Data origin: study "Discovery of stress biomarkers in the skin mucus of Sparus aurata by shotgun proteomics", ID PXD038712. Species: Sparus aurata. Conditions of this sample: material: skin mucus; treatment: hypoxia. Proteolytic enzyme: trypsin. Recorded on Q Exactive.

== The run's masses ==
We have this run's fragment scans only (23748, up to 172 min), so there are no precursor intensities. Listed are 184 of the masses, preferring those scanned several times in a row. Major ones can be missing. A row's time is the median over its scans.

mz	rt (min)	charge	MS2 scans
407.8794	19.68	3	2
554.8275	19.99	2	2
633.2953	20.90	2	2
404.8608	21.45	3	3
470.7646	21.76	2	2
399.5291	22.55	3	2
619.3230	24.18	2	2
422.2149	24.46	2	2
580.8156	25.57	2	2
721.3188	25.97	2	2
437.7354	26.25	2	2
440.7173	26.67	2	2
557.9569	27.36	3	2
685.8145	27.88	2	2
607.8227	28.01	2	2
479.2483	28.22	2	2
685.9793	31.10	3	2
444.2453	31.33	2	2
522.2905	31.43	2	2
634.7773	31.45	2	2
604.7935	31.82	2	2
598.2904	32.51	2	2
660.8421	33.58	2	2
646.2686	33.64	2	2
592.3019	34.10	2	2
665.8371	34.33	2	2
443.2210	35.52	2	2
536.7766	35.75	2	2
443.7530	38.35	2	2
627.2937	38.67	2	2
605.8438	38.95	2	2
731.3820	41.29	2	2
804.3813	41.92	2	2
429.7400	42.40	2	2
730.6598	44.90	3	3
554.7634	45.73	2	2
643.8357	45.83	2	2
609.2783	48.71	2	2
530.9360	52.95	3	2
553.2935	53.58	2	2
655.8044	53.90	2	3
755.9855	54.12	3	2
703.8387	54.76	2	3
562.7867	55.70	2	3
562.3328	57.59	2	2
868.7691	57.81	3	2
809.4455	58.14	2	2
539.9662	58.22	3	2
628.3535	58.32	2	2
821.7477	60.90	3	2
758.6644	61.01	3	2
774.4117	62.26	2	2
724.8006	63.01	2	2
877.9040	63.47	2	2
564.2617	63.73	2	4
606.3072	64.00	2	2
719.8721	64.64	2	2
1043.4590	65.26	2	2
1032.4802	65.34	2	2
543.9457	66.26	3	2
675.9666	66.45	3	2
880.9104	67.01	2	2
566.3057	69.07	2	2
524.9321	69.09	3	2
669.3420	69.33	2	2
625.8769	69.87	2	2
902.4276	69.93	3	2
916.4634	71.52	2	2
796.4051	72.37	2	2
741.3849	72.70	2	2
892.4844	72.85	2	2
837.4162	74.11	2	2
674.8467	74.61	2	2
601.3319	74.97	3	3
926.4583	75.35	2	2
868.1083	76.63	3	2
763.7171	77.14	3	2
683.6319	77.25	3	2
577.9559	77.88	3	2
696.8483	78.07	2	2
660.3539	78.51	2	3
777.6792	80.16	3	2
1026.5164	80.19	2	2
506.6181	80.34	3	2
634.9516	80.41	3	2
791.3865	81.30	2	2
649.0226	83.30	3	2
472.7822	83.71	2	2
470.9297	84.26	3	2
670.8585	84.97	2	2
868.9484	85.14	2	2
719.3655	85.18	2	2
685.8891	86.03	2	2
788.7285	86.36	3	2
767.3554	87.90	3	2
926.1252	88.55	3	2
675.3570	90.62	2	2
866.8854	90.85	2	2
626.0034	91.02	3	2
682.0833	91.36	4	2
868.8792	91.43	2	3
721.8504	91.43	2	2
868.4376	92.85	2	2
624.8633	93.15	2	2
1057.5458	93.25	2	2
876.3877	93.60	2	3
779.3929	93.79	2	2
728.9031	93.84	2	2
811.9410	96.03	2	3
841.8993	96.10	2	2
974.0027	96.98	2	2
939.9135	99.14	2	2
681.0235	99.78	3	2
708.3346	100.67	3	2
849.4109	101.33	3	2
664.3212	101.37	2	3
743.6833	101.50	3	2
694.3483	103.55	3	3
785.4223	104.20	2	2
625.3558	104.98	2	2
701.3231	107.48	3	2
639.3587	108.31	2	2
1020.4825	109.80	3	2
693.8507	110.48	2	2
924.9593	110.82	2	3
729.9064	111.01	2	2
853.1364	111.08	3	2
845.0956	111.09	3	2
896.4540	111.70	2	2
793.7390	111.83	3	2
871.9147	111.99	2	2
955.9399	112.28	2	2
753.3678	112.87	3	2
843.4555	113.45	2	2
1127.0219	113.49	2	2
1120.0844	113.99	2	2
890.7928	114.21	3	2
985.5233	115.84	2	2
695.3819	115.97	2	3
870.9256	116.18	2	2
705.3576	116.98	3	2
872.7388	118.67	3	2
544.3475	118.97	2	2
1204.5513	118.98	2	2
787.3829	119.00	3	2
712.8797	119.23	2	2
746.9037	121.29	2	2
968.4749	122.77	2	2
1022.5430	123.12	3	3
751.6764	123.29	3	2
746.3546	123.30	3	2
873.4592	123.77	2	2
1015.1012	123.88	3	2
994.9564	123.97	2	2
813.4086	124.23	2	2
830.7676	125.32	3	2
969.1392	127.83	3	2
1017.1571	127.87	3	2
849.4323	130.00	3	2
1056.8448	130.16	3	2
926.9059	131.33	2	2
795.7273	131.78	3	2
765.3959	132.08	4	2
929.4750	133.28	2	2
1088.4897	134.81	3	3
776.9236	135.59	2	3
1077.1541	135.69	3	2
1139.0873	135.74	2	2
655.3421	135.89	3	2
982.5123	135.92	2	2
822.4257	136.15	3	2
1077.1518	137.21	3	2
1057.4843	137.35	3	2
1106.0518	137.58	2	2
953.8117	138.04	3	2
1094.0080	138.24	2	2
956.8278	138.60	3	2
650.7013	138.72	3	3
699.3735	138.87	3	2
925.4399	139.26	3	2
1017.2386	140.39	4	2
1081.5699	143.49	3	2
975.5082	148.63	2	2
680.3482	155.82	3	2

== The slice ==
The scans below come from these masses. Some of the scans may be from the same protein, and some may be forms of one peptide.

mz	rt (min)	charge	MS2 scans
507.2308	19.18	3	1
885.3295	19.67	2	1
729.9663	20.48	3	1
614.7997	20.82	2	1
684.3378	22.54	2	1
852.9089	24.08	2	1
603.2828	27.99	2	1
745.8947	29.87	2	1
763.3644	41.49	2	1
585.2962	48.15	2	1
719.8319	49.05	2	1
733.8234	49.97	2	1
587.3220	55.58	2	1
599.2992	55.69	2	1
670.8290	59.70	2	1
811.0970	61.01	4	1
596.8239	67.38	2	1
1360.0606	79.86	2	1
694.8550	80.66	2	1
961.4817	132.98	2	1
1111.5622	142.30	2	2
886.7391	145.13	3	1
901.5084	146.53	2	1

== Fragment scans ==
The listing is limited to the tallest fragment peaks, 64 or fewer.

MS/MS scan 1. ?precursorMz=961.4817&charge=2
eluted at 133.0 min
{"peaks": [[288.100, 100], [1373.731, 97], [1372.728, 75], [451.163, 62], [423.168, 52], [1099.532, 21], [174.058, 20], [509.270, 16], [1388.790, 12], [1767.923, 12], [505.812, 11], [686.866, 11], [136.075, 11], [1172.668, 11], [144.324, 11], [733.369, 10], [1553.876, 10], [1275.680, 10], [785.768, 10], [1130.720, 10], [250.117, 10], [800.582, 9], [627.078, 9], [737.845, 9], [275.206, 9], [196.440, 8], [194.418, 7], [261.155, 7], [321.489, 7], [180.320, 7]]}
Labelled peaks:
y2 +KK: 275.206
y6: 733.369
y12: 1275.680
y13 +P: 1372.728
y13(2+): 686.866
b1 +[+42.0106]-M: 174.058
b2 +N: 288.100
b3 +Y: 451.163
a3: 423.168
imm Y: 136.075
y13 13C: 1373.731
Putative IDs:
* [+42.0106]-MNYVPGTASLIDDIDKK [very likely, 90%]

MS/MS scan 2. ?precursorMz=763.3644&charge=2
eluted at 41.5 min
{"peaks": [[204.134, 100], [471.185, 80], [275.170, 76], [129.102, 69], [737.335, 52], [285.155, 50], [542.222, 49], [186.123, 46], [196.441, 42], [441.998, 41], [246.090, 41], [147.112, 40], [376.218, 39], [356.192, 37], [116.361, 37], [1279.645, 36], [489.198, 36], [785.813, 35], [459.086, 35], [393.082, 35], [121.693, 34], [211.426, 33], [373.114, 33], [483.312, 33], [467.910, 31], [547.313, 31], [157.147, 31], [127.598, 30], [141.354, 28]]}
Labelled peaks: none
Putative IDs: no confident match

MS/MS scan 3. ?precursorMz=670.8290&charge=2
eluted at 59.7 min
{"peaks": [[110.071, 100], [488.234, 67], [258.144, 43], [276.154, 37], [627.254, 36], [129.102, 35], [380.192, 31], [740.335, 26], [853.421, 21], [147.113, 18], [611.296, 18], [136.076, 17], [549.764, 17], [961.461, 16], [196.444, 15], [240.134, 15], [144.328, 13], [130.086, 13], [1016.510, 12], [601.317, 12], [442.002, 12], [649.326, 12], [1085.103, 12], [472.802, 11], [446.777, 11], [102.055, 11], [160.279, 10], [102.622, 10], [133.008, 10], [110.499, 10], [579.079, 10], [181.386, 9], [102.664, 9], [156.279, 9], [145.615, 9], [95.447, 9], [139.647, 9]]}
Labelled peaks:
y1 +K: 147.113
y2 +E: 276.154
y4 +PD: 488.234
y5 +L: 601.317
y8 +SC[+57.0215]I: 961.461
y9(2+) +H: 549.764
b3 +[+42.0106]-SIH: 380.192
b5 +SC[+57.0215]: 627.254
b6 +I: 740.335
b7 +L: 853.421
y1-H2O: 129.102
y1-NH3: 130.086
y2-H2O: 258.144
a1: 102.055
imm H: 110.071
Putative IDs:
* [+42.0106]-SIHSC[+57.0215]ILPDEK [near certain, 99%]

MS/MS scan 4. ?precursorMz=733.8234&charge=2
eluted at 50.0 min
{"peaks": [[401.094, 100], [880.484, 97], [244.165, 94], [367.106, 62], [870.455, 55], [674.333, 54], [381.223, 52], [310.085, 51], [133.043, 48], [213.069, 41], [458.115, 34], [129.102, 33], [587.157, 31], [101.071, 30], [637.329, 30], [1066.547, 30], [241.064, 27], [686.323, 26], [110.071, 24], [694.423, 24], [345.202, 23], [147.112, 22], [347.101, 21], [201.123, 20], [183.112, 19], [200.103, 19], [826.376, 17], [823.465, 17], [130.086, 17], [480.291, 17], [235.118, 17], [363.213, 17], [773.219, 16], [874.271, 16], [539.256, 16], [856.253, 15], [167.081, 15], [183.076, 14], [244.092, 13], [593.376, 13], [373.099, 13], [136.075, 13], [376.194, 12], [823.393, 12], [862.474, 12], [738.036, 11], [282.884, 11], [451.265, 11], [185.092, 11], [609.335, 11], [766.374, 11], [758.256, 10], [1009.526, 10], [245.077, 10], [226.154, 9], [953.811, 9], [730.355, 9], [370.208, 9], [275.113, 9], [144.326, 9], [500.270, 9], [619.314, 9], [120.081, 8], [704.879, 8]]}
Labelled peaks:
y1 +K: 147.112
y2 +P: 244.165
y3 +H: 381.223
y4 +V: 480.291
y5 +L: 593.376
y6 +T: 694.423
y7 +E: 823.465
y8 +G: 880.484
y9 +E: 1009.526
y10 +G: 1066.547
b2 +C[+39.9949]P: 241.064
b3 +C[+57.0215]: 401.094
b4 +G: 458.115
b5 +E: 587.157
b7 +GE: 773.219
b8 +T: 874.271
y1-H2O: 129.102
y1-NH3: 130.086
y2-H2O: 226.154
y3-H2O: 363.213
y8-H2O: 862.474
b8-H2O: 856.253
a2: 213.069
a3: 373.099
int. HP: 235.118
int. GEG: 244.092
int. C[+57.0215]GE: 347.101
int. TLVH: 451.265
imm H: 110.071
imm C(cam): 133.043
Putative IDs:
* C[+39.9949]PC[+57.0215]GEGETLVHPK [likely, 75%]

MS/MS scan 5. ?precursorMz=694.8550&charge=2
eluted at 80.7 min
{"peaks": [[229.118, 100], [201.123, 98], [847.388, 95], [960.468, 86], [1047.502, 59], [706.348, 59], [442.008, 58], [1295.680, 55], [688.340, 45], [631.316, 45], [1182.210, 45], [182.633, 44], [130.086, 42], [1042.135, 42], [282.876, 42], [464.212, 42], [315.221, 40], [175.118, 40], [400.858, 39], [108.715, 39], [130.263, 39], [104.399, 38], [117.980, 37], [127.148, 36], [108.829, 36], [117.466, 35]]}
Labelled peaks:
y1 +R: 175.118
y5: 631.316
y7 +TD: 847.388
y8 +I: 960.468
y9 +S: 1047.502
b2 +DL: 229.118
a2: 201.123
Putative IDs:
* DLISITDAEQQR [near certain, 99%]

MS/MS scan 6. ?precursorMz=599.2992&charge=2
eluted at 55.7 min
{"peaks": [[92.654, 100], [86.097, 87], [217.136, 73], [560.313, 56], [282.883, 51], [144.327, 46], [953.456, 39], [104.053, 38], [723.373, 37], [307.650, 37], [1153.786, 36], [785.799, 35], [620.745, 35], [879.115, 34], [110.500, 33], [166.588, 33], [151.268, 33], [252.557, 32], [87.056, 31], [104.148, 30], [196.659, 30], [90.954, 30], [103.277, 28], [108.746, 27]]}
Labelled peaks:
y5: 560.313
y6 +Y: 723.373
y8 +TE: 953.456
a2: 217.136
imm L/I: 86.097
imm M: 104.053
Putative IDs:
* MLTEYIGSQR [very likely, 90%]

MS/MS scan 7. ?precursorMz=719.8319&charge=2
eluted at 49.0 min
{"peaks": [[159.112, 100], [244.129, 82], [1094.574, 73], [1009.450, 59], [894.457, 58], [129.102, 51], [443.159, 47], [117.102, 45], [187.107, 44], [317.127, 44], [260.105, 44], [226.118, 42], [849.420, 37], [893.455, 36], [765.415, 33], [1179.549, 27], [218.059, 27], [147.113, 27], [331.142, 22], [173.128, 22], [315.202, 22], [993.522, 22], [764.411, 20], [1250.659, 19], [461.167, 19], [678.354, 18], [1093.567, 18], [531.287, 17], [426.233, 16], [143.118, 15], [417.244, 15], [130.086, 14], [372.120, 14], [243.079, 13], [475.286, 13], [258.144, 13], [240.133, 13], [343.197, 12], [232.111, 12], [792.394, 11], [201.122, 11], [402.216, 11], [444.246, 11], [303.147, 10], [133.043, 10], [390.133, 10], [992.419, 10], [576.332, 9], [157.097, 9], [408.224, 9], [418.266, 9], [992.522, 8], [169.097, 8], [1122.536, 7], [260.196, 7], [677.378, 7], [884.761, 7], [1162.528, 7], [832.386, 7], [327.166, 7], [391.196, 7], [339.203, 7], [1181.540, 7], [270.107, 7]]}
Labelled peaks:
y1 +K: 147.113
y4 +GNV: 417.244
y5 +N: 531.287
y6 +F: 678.354
y7 +N: 792.394
y8 +G: 849.420
y9 +C[+57.0215]: 1009.450
y10 +L: 1122.536
y11 +G: 1179.549
b2 +VC[+57.0215]: 260.105
b3 +G: 317.127
y1-H2O: 129.102
y1-NH3: 130.086
y3-NH3: 343.197
y8-NH3: 832.386
y9-NH3: 992.419
y11-NH3: 1162.528
a2: 232.111
int. C[+57.0215]GL: 331.142
imm C(cam): 133.043
Putative IDs:
* VC[+57.0215]GLC[+57.0215]GNFNGNVK [near certain, 99%]

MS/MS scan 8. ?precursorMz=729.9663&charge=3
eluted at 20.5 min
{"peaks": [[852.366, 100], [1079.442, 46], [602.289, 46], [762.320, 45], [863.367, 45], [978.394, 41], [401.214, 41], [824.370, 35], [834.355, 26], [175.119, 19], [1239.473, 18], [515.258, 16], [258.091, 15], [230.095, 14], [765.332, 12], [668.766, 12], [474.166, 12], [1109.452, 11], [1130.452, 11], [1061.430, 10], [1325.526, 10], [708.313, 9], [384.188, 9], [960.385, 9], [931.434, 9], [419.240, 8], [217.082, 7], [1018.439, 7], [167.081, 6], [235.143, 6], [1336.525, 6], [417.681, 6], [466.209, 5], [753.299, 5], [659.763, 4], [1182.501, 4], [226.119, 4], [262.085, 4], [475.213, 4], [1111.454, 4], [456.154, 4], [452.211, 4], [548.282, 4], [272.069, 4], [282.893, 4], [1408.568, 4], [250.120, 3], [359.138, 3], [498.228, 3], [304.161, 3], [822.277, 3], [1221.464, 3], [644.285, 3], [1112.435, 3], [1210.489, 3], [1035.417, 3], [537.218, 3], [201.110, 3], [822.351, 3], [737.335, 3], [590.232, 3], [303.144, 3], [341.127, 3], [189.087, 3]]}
Labelled peaks:
y1 +R: 175.119
y2 +E: 304.161
y3 +P: 401.214
y3(2+): 201.110
y4 +N: 515.258
y5 +S: 602.289
y6 +C[+57.0215]: 762.320
y7 +T: 863.367
y8 +D: 978.394
y9 +T: 1079.442
y10 +C[+57.0215]: 1239.473
y11 +P: 1336.525
y11(2+): 668.766
b3 +VYR: 419.240
b4 +E: 548.282
b5 +C[+57.0215]: 708.313
b6 +G: 765.332
b7 +S: 852.366
b8(2+) +P: 475.213
b9 +C[+57.0215]: 1109.452
b10 +T: 1210.489
b11 +D: 1325.526
y3-NH3: 384.188
y4-NH3: 498.228
y8-H2O: 960.385
y9-H2O: 1061.430
y10-H2O: 1221.464
y11-H2O(2+): 659.763
b7-H2O: 834.355
b7-H2O(2+): 417.681
b8-H2O(2+): 466.209
b12-H2O: 1408.568
a2: 235.143
a6: 737.335
a7: 824.370
a10: 1182.501
int. TD-CO: 189.087
int. TD: 217.082
int. PC[+57.0215]-CO: 230.095
int. PC[+57.0215]: 258.091
int. C[+57.0215]T: 262.085
int. PC[+57.0215]T-H2O: 341.127
int. PC[+57.0215]T: 359.138
int. PC[+57.0215]TD: 474.166
Putative IDs:
* VYREC[+57.0215]GSPC[+57.0215]TDTC[+57.0215]SNPER [near certain, 99%]

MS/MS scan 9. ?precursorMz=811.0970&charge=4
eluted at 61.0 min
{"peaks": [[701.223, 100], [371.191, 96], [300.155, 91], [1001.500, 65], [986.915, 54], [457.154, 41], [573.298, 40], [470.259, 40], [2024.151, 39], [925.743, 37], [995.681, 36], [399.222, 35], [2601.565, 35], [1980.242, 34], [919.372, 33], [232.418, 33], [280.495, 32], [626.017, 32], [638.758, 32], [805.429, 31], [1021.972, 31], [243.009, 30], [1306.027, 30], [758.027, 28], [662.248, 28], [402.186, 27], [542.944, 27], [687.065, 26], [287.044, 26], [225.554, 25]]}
Labelled peaks:
y16(2+): 986.915
b3 +ADL: 300.155
b4 +A: 371.191
b5 +V: 470.259
int. DLAV: 399.222
int. PEDD: 457.154
int. PEDDED: 701.223
Putative IDs:
* ADLAVPEDDEDVGVEDEEEEEEEKEQHK [toss-up, 60%]

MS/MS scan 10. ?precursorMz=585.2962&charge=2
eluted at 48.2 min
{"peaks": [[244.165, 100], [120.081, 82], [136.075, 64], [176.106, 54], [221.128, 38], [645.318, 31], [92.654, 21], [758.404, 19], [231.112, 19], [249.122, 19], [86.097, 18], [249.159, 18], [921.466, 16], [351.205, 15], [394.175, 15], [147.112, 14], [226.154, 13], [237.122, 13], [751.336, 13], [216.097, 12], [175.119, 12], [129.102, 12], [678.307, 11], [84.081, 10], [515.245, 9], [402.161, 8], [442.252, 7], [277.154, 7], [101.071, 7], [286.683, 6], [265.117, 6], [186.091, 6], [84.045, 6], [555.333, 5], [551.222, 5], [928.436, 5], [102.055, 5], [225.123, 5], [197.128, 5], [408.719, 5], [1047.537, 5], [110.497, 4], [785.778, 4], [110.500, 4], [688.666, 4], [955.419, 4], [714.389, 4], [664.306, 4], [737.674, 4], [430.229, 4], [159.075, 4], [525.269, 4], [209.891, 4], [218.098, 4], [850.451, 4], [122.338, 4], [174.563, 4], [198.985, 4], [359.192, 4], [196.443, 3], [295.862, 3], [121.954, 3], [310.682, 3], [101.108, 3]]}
Labelled peaks:
y1 +K: 147.112
y2 +P: 244.165
y3 +D: 359.192
y4 +A: 430.229
y6 +SQ: 645.318
y7 +L: 758.404
y8 +Y: 921.466
b2 +FT: 249.122
b4 +YL: 525.269
y1-H2O: 129.102
y2-H2O: 226.154
b2-H2O: 231.112
b3-H2O: 394.175
a2: 221.128
int. SQ: 216.097
int. TY-CO: 237.122
int. YL-CO: 249.159
int. TY: 265.117
int. YL: 277.154
int. SQAD: 402.161
imm Q-NH3: 84.045
imm K-NH3: 84.081
imm L/I: 86.097
imm Q: 101.071
imm K: 101.108
imm F: 120.081
imm Y: 136.075
Putative IDs:
* FTYLSQADPK [near certain, 99%]

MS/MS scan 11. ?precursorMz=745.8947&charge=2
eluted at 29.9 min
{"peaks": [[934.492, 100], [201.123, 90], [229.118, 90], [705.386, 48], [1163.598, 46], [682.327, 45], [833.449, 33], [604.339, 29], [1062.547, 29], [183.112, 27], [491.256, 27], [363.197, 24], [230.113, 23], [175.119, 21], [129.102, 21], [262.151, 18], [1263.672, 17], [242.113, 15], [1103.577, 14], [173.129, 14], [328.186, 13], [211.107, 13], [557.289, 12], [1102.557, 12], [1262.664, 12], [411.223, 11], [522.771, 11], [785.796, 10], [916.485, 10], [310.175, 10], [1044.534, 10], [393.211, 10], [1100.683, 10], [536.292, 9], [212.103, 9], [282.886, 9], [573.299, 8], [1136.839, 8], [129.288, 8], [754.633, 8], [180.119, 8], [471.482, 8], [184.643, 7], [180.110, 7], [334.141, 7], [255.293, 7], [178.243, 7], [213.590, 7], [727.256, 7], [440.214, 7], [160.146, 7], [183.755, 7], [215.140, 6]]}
Labelled peaks:
y1 +R: 175.119
y2 +S: 262.151
y3 +T: 363.197
y4 +Q: 491.256
y5 +L: 604.339
y6 +T: 705.386
y7 +Q: 833.449
y8 +T: 934.492
y9 +Q: 1062.547
y10 +T: 1163.598
y11 +V: 1262.664
b2 +EV: 229.118
b3 +V: 328.186
b5 +TQ: 557.289
y8-H2O: 916.485
y9-H2O: 1044.534
y9-H2O(2+): 522.771
y10-H2O(2+): 573.299
b2-H2O: 211.107
b3-H2O: 310.175
b4-H2O: 411.223
a2: 201.123
int. TQ-H2O: 212.103
int. TL: 215.140
int. TQ: 230.113
y11 13C: 1263.672
Putative IDs:
* EVVTQTQTLQTSR [near certain, 99%]

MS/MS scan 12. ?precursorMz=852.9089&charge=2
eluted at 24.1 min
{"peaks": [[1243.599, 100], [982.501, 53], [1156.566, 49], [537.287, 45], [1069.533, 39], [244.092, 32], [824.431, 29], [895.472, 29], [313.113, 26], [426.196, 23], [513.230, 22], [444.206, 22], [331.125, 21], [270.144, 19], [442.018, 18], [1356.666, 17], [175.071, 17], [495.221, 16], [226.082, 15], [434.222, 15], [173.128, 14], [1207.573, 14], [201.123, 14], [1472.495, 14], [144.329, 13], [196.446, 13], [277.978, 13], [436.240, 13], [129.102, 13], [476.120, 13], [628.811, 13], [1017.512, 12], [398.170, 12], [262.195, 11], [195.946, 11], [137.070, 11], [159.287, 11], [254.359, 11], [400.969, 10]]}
Labelled peaks:
y4: 436.240
y5 +T: 537.287
y8 +STV: 824.431
y9 +A: 895.472
y10 +S: 982.501
y11 +S: 1069.533
y12 +S: 1156.566
y13 +S: 1243.599
b2 +SS: 175.071
y1-H2O: 129.102
b3-H2O: 244.092
b4-H2O: 331.125
b5-H2O: 444.206
int. SL-CO: 173.128
int. SL: 201.123
Putative IDs:
* SSSSLSSSSASTVTSTTK [near certain, 99%]

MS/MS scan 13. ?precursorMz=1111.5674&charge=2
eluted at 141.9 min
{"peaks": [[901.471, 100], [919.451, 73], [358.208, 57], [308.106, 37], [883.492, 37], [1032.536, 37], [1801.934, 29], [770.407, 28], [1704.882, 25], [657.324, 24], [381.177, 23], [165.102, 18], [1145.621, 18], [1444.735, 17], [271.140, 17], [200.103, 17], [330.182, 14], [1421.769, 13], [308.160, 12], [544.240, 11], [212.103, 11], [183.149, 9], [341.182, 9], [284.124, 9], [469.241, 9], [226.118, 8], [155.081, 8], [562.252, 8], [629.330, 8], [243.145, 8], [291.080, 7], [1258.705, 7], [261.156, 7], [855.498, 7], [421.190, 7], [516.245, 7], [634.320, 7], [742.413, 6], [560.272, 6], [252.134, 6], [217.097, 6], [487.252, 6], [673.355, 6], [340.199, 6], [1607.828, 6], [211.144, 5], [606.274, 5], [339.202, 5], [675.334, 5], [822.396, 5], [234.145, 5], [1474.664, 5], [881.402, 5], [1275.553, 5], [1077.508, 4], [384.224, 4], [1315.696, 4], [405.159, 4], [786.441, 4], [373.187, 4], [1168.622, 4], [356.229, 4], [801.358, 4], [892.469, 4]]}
Labelled peaks:
y2 +NK: 261.156
y3 +P: 358.208
y4 +E: 487.252
y5 +F: 634.320
y7 +ST: 822.396
y8 +P: 919.451
y9 +L: 1032.536
y10 +I: 1145.621
y11 +L: 1258.705
y12 +Y: 1421.769
y14 +GE: 1607.828
y15 +P: 1704.882
y16 +P: 1801.934
y16(2+): 901.471
b2 +FC[+57.0215]: 308.106
b3 +L: 421.190
b7: 801.358
b9 +YL: 1077.508
y2-H2O: 243.145
y3-H2O: 340.199
y3-NH3: 341.182
y4-H2O: 469.241
y16-H2O(2+): 892.469
int. PG: 155.081
int. LP-CO: 183.149
int. LP: 211.144
int. PN: 212.103
int. PPG: 252.134
int. PGE: 284.124
int. PPGE: 381.177
int. PPGEY: 544.240
int. PGEYL: 560.272
int. PSTFE: 562.252
int. PPGEYL: 657.324
int. PGEYLI: 673.355
Putative IDs:
* FC[+57.0215]LPPGEYLILPSTFEPNK [toss-up, 50%]
* FC[+57.0215]LPPGEYLIIPSTFEPNK [toss-up, 50%]
The I/L forms fit the peaks equally well.

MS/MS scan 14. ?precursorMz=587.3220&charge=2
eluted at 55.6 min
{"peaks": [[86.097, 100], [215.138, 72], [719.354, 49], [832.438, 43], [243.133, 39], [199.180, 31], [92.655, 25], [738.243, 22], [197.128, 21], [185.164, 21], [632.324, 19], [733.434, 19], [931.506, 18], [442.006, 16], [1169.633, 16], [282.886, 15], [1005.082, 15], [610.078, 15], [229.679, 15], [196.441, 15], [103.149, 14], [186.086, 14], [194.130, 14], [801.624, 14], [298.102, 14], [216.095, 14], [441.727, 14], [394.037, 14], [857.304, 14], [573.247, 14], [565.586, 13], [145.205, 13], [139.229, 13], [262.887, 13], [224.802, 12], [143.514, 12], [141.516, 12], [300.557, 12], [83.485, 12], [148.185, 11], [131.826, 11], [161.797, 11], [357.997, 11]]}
Labelled peaks:
y5: 632.324
y6 +S: 719.354
y7 +L: 832.438
y8 +V: 931.506
b2 +EI: 243.133
a2: 215.138
imm L/I: 86.097
Putative IDs:
* EIVLSEENIK [very likely, 90%]

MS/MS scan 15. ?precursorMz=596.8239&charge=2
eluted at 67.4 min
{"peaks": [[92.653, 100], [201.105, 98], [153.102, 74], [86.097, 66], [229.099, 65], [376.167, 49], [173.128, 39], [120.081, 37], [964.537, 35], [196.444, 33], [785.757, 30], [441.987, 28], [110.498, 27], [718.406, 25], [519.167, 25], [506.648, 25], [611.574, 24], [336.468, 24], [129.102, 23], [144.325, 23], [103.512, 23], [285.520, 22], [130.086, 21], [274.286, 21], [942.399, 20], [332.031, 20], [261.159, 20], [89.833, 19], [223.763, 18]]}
Labelled peaks:
y7: 718.406
y9 +FV: 964.537
b2 +PM: 229.099
b3 +F: 376.167
y1-H2O: 129.102
y1-NH3: 130.086
a2: 201.105
imm F: 120.081
Putative IDs:
* PMFVVSTNVAK [very likely, 90%]

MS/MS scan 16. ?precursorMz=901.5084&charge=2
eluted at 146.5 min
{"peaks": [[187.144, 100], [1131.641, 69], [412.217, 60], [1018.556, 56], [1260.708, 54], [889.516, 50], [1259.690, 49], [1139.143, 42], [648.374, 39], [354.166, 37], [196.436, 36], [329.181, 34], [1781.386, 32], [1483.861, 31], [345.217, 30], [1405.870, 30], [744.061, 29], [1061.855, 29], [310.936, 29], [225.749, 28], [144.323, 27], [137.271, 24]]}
Labelled peaks:
y6: 648.374
y8 +LQ: 889.516
y9 +E: 1018.556
y10 +I: 1131.641
y11 +Q: 1259.690
b4-H2O: 412.217
a2: 187.144
int. LQS: 329.181
Putative IDs:
* TLQSLQIELQSLLGMK [very likely, 90%]

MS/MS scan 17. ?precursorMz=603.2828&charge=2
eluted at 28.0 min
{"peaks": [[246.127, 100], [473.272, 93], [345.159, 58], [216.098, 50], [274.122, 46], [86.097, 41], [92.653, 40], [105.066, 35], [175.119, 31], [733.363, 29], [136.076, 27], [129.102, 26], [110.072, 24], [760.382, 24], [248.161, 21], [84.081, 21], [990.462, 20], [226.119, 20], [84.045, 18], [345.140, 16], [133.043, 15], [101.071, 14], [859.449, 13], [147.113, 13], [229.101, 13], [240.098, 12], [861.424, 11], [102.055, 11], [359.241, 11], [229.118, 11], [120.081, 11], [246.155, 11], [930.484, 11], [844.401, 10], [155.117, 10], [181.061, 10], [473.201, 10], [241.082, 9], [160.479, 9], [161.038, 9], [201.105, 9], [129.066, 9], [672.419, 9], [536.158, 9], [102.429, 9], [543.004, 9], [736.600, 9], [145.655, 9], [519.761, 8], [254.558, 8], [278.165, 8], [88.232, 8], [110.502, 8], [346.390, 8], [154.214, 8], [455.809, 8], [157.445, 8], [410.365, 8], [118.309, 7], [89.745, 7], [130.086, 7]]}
Labelled peaks:
y1 +R: 175.119
y2 +A: 246.155
y3 +I: 359.241
y7: 733.363
y8 +Q: 861.424
y9 +E: 990.462
b2 +SQ: 216.098
b3 +E: 345.140
b4 +Q: 473.201
y8-NH3: 844.401
imm E-H2O: 84.045
imm L/I: 86.097
imm Q: 101.071
imm E: 102.055
Putative IDs:
* SQEQMGADIAR [near certain, 99%]

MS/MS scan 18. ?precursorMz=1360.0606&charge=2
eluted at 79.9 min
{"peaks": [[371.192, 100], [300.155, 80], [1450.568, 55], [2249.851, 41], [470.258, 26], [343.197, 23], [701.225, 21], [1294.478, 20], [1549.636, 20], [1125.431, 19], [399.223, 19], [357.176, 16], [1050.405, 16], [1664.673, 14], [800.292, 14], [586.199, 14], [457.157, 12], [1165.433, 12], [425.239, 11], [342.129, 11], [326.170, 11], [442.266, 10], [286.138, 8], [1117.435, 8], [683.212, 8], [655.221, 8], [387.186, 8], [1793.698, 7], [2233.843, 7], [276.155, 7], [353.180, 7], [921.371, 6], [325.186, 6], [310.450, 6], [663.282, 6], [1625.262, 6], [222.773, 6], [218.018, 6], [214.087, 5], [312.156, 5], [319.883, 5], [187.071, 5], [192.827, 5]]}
Labelled peaks:
y2 +EK: 276.155
y5 +EEE: 663.282
y7 +EE: 921.371
y8 +E: 1050.405
y9 +D: 1165.433
y10 +E: 1294.478
y12 +GV: 1450.568
y13 +V: 1549.636
y14 +D: 1664.673
y15 +E: 1793.698
y19: 2249.851
y19(2+): 1125.431
b2 +AD: 187.071
b3 +L: 300.155
b4 +A: 371.192
b5 +V: 470.258
y3-H2O: 387.186
b4-H2O: 353.180
a4: 343.197
a5: 442.266
int. GVE: 286.138
int. VPE: 326.170
int. PED: 342.129
int. DLAV: 399.223
int. PEDD: 457.157
int. PEDDE: 586.199
int. PEDDED: 701.225
Putative IDs:
* ADLAVPEDDEDVGVEDEEEEEEEK [near certain, 99%]

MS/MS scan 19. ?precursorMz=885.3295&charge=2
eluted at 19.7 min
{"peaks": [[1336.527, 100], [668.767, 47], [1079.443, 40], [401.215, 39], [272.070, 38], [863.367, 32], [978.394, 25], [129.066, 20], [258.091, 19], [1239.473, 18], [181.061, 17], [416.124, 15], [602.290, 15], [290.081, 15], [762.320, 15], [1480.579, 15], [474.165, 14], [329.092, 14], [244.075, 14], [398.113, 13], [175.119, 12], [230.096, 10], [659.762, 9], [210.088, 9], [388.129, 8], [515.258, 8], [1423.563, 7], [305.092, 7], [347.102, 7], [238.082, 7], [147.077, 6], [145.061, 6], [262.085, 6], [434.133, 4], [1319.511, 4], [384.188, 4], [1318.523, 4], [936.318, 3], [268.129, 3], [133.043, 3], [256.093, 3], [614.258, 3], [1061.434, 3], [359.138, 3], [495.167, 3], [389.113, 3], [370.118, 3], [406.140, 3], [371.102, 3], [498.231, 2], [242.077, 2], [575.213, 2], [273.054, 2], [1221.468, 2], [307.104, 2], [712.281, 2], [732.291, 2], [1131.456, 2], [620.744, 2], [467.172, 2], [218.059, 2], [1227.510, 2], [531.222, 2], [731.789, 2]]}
Compared with scan 8, the neutral mass is about 418.23 Da lighter. The peaks in common include scan 8's y5, y6, y7, y8, y9, y10, y11 and y11(2+). Moved by the same mass: scan 8's b5 to 290.081 (b2 here), b6 to 347.102 (b3 here), b7 to 434.133 (b4 here).
Labelled peaks:
y1 +R: 175.119
y3 +PE: 401.215
y4 +N: 515.258
y5 +S: 602.290
y6 +C[+57.0215]: 762.320
y7 +T: 863.367
y8 +D: 978.394
y9 +T: 1079.443
y10 +C[+57.0215]: 1239.473
y11 +P: 1336.527
y11(2+): 668.767
y12 +S: 1423.563
y12(2+): 712.281
y13 +G: 1480.579
b2 +EC[+57.0215]: 290.081
b3 +G: 347.102
b4 +S: 434.133
y3-NH3: 384.188
y4-NH3: 498.231
y9-H2O: 1061.434
y9-H2O(2+): 531.222
y10-H2O: 1221.468
y11-H2O: 1318.523
y11-NH3: 1319.511
y11-H2O(2+): 659.762
y13-H2O(2+): 731.789
b2-H2O: 272.070
b3-H2O: 329.092
b4-H2O: 416.124
a2: 262.085
a4: 406.140
int. GS: 145.061
int. C[+57.0215]G: 218.059
int. PC[+57.0215]-CO: 230.096
int. PC[+57.0215]: 258.091
int. C[+57.0215]GS: 305.092
int. PC[+57.0215]T: 359.138
int. PC[+57.0215]TD: 474.165
int. PC[+57.0215]TDT: 575.213
imm C(cam): 133.043
y13-H2O(2+) 13C: 732.291
Putative IDs:
* EC[+57.0215]GSPC[+57.0215]TDTC[+57.0215]SNPER [near certain, 99%]

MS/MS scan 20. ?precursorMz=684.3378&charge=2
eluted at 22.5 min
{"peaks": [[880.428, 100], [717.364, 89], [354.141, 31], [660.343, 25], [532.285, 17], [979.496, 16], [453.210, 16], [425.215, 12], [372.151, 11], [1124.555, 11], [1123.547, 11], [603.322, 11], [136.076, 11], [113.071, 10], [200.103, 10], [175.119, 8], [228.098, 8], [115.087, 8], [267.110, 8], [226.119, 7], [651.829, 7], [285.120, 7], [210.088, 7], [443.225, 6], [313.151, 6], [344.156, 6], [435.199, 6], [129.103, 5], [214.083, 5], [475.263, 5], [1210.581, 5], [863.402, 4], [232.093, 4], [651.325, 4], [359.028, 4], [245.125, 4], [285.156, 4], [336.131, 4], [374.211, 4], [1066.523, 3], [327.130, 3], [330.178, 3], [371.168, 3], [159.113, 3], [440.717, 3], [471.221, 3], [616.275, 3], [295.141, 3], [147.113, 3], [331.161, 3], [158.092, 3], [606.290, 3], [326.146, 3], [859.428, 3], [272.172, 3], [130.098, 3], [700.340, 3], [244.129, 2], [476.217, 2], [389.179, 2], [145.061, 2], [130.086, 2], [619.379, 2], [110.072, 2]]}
Labelled peaks:
y1 +R: 175.119
y5: 475.263
y6 +G: 532.285
y7 +A: 603.322
y8 +G: 660.343
y9 +G: 717.364
y10 +Y: 880.428
y10(2+): 440.717
y11 +V: 979.496
y12 +S: 1066.523
y13 +G: 1123.547
y14 +S: 1210.581
b2 +R[+0.9840]S: 245.125
b4 +GS: 389.179
y1-NH3: 158.092
y9-NH3: 700.340
y10-NH3: 863.402
b2-NH3: 228.098
b3-NH3: 285.120
b4-H2O: 371.168
b4-NH3: 372.151
b5-NH3: 471.221
a1: 130.098
int. SG: 145.061
int. SGS-H2O: 214.083
int. GSV-H2O: 226.119
int. SGS: 232.093
int. GSV: 244.129
int. SGSV: 331.161
imm Y: 136.076
y13 13C: 1124.555
Putative IDs:
* R[+0.9840]SGSVYGGAGGSGVR [very likely, 90%]

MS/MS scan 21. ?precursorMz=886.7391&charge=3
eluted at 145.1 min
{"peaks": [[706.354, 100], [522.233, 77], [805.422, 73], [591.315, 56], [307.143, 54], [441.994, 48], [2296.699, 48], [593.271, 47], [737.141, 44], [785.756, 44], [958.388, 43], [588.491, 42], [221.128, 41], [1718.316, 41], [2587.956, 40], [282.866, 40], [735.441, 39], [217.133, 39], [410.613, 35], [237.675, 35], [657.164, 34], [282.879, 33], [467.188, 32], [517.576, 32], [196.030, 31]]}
Labelled peaks:
y2 +C[+57.0215]K: 307.143
y4 +SQ: 522.233
y5 +A: 593.271
y6 +L: 706.354
y7 +V: 805.422
b8: 958.388
a2: 221.128
Putative IDs:
* TFDGDFFQLPFTC[+57.0215]NYVLASQC[+57.0215]K [very likely, 90%]

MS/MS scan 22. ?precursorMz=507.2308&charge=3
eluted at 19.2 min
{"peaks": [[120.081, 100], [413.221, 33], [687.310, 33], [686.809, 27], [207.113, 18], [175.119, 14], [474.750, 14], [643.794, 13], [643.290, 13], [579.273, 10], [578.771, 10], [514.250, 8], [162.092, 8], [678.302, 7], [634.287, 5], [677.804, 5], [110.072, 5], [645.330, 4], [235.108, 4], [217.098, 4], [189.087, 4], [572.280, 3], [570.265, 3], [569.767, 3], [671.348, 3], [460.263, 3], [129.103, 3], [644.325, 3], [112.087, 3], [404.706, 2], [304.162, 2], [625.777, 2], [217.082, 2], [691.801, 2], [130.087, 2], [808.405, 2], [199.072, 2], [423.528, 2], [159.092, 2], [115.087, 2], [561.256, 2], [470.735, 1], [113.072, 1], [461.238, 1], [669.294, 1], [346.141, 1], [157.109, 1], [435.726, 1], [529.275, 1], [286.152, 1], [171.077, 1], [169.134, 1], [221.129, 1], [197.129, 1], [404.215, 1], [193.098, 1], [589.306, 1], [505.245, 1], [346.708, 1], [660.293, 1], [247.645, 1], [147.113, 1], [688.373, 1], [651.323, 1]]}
Labelled peaks:
y1 +R: 175.119
y2 +E: 304.162
y3 +R: 460.263
y4 +E: 589.306
y5 +V: 688.373
y6(2+) +H: 413.221
y7(2+) +D: 470.735
y8(2+) +S: 514.250
y9(2+) +E: 578.771
y10(2+) +E: 643.290
y11(2+) +S: 686.809
b2 +FS: 235.108
y1-H2O: 157.109
y2-H2O: 286.152
y4-NH3: 572.280
y5-NH3: 671.348
y6-NH3: 808.405
y6-H2O(2+): 404.215
y6-NH3(2+): 404.706
y8-H2O(2+): 505.245
y9-H2O(2+): 569.767
y10-H2O(2+): 634.287
y11-H2O(2+): 677.804
y11-NH3(2+): 678.302
b2-H2O: 217.098
b3-H2O: 346.141
a2: 207.113
int. SE-CO: 189.087
int. SE-H2O: 199.072
int. SE: 217.082
imm H: 110.072
imm R-NH3: 112.087
imm F: 120.081
y9-H2O(2+) 13C: 570.265
y9(2+) 13C: 579.273
y10(2+) 13C: 643.794
y11(2+) 13C: 687.310
Putative IDs:
* FSEESDHVERER [near certain, 99%]

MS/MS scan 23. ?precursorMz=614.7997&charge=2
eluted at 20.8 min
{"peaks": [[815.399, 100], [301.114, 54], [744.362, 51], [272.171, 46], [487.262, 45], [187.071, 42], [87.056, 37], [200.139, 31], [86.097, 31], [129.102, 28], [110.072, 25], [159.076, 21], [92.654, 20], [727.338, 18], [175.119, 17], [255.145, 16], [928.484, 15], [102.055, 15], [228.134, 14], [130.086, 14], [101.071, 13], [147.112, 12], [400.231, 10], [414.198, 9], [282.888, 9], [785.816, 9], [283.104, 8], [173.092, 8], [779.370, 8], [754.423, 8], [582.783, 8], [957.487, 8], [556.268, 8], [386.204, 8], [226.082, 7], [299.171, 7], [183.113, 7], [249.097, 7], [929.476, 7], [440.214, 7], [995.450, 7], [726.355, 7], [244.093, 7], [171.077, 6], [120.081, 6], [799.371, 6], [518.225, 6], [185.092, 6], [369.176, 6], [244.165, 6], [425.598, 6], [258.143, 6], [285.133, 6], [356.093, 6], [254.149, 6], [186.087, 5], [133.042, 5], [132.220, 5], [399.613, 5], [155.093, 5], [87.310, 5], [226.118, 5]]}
Labelled peaks:
y1 +R: 175.119
y2 +P: 272.171
y3 +Q: 400.231
y4 +S: 487.262
y6 +QE: 744.362
y7 +A: 815.399
y8 +L: 928.484
b2 +GE: 187.071
b3 +N: 301.114
b4 +L: 414.198
y2-NH3: 255.145
y6-H2O: 726.355
y6-NH3: 727.338
b3-H2O: 283.104
a2: 159.076
a4: 386.204
int. NL-CO: 200.139
int. EN-H2O: 226.082
int. QP: 226.118
int. NL: 228.134
int. EN: 244.093
int. NLA: 299.171
imm L/I: 86.097
imm N: 87.056
imm Q: 101.071
imm E: 102.055
Putative IDs:
* GENLAQESQPR [near certain, 99%]

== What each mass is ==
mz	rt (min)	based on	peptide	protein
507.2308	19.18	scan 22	FSEESDHVERER	hpxa
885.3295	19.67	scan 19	EC[+57.0215]GSPC[+57.0215]TDTC[+57.0215]SNPER	VWFD domain-containing protein (A0A671WTC0)
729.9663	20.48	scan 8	VYREC[+57.0215]GSPC[+57.0215]TDTC[+57.0215]SNPER	VWFD domain-containing protein (A0A671WTC0)
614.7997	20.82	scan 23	GENLAQESQPR	EXOC4
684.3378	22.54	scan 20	R[+0.9840]SGSVYGGAGGSGVR	Keratin, type I cytoskeletal 13-like (A0A671WEC4) (or a close relative)
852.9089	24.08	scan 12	SSSSLSSSSASTVTSTTK	Keratin, type I cytoskeletal 13-like (A0A671WEC4) (or a close relative)
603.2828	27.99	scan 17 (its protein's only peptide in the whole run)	SQEQMGADIAR	MCM3 (rests on one peptide)
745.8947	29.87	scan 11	EVVTQTQTLQTSR	a variant or close relative of Keratin, type I cytoskeletal 13-like (A0A671WEC4)
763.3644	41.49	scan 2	unknown	-
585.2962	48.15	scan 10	FTYLSQADPK	stard14
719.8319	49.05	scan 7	VC[+57.0215]GLC[+57.0215]GNFNGNVK	VWFD domain-containing protein (A0A671WTC0)
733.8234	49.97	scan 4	C[+39.9949]PC[+57.0215]GEGETLVHPK (uncertain)	VWFD domain-containing protein (A0A671WTC0), if the peptide is right
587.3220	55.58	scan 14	EIVLSEENIK	VWFD domain-containing protein (A0A671WTC0)
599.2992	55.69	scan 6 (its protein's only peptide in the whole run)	MLTEYIGSQR	RPRD1B (rests on one peptide)
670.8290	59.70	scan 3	[+42.0106]-SIHSC[+57.0215]ILPDEK	stard14
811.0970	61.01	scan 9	ADLAVPEDDEDVGVEDEEEEEEEKEQHK (uncertain)	CAVIN2, if the peptide is right
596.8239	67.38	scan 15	PMFVVSTNVAK	MIF
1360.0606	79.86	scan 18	ADLAVPEDDEDVGVEDEEEEEEEK	CAVIN2
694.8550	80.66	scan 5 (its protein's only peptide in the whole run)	DLISITDAEQQR	Macrophage mannose receptor 1-like (A0A671UCE9) (rests on one peptide)
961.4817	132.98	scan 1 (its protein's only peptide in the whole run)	[+42.0106]-MNYVPGTASLIDDIDKK	LSM1 (rests on one peptide)
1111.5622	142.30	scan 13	FC[+57.0215]LPPGEYLILPSTFEPNK (I or L uncertain)	CAPN2
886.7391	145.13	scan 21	TFDGDFFQLPFTC[+57.0215]NYVLASQC[+57.0215]K	VWFD domain-containing protein (A0A671WTC0)
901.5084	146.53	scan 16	TLQSLQIELQSLLGMK	a variant or close relative of Keratin, type I cytoskeletal 13-like (A0A671WEC4)

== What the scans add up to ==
- Scans 3 and 10: 2 peptides of START domain-containing protein 10 (stard14, A0A671UNT3). These scans cover residues 2-12 and 171-180 of its 267 residues.
- Scans 7, 8, 14, 19 and 21: 5 peptides of VWFD domain-containing protein (A0A671WTC0). These scans cover residues 14-35, 271-288, 891-900 and 951-963 of its 1322 residues. Scan 4 may belong here too.
- Scans 11, 12, 16 and 20: 4 peptides of Keratin, type I cytoskeletal 13-like (LOC115575999, A0A671WEC4) or of its close relatives.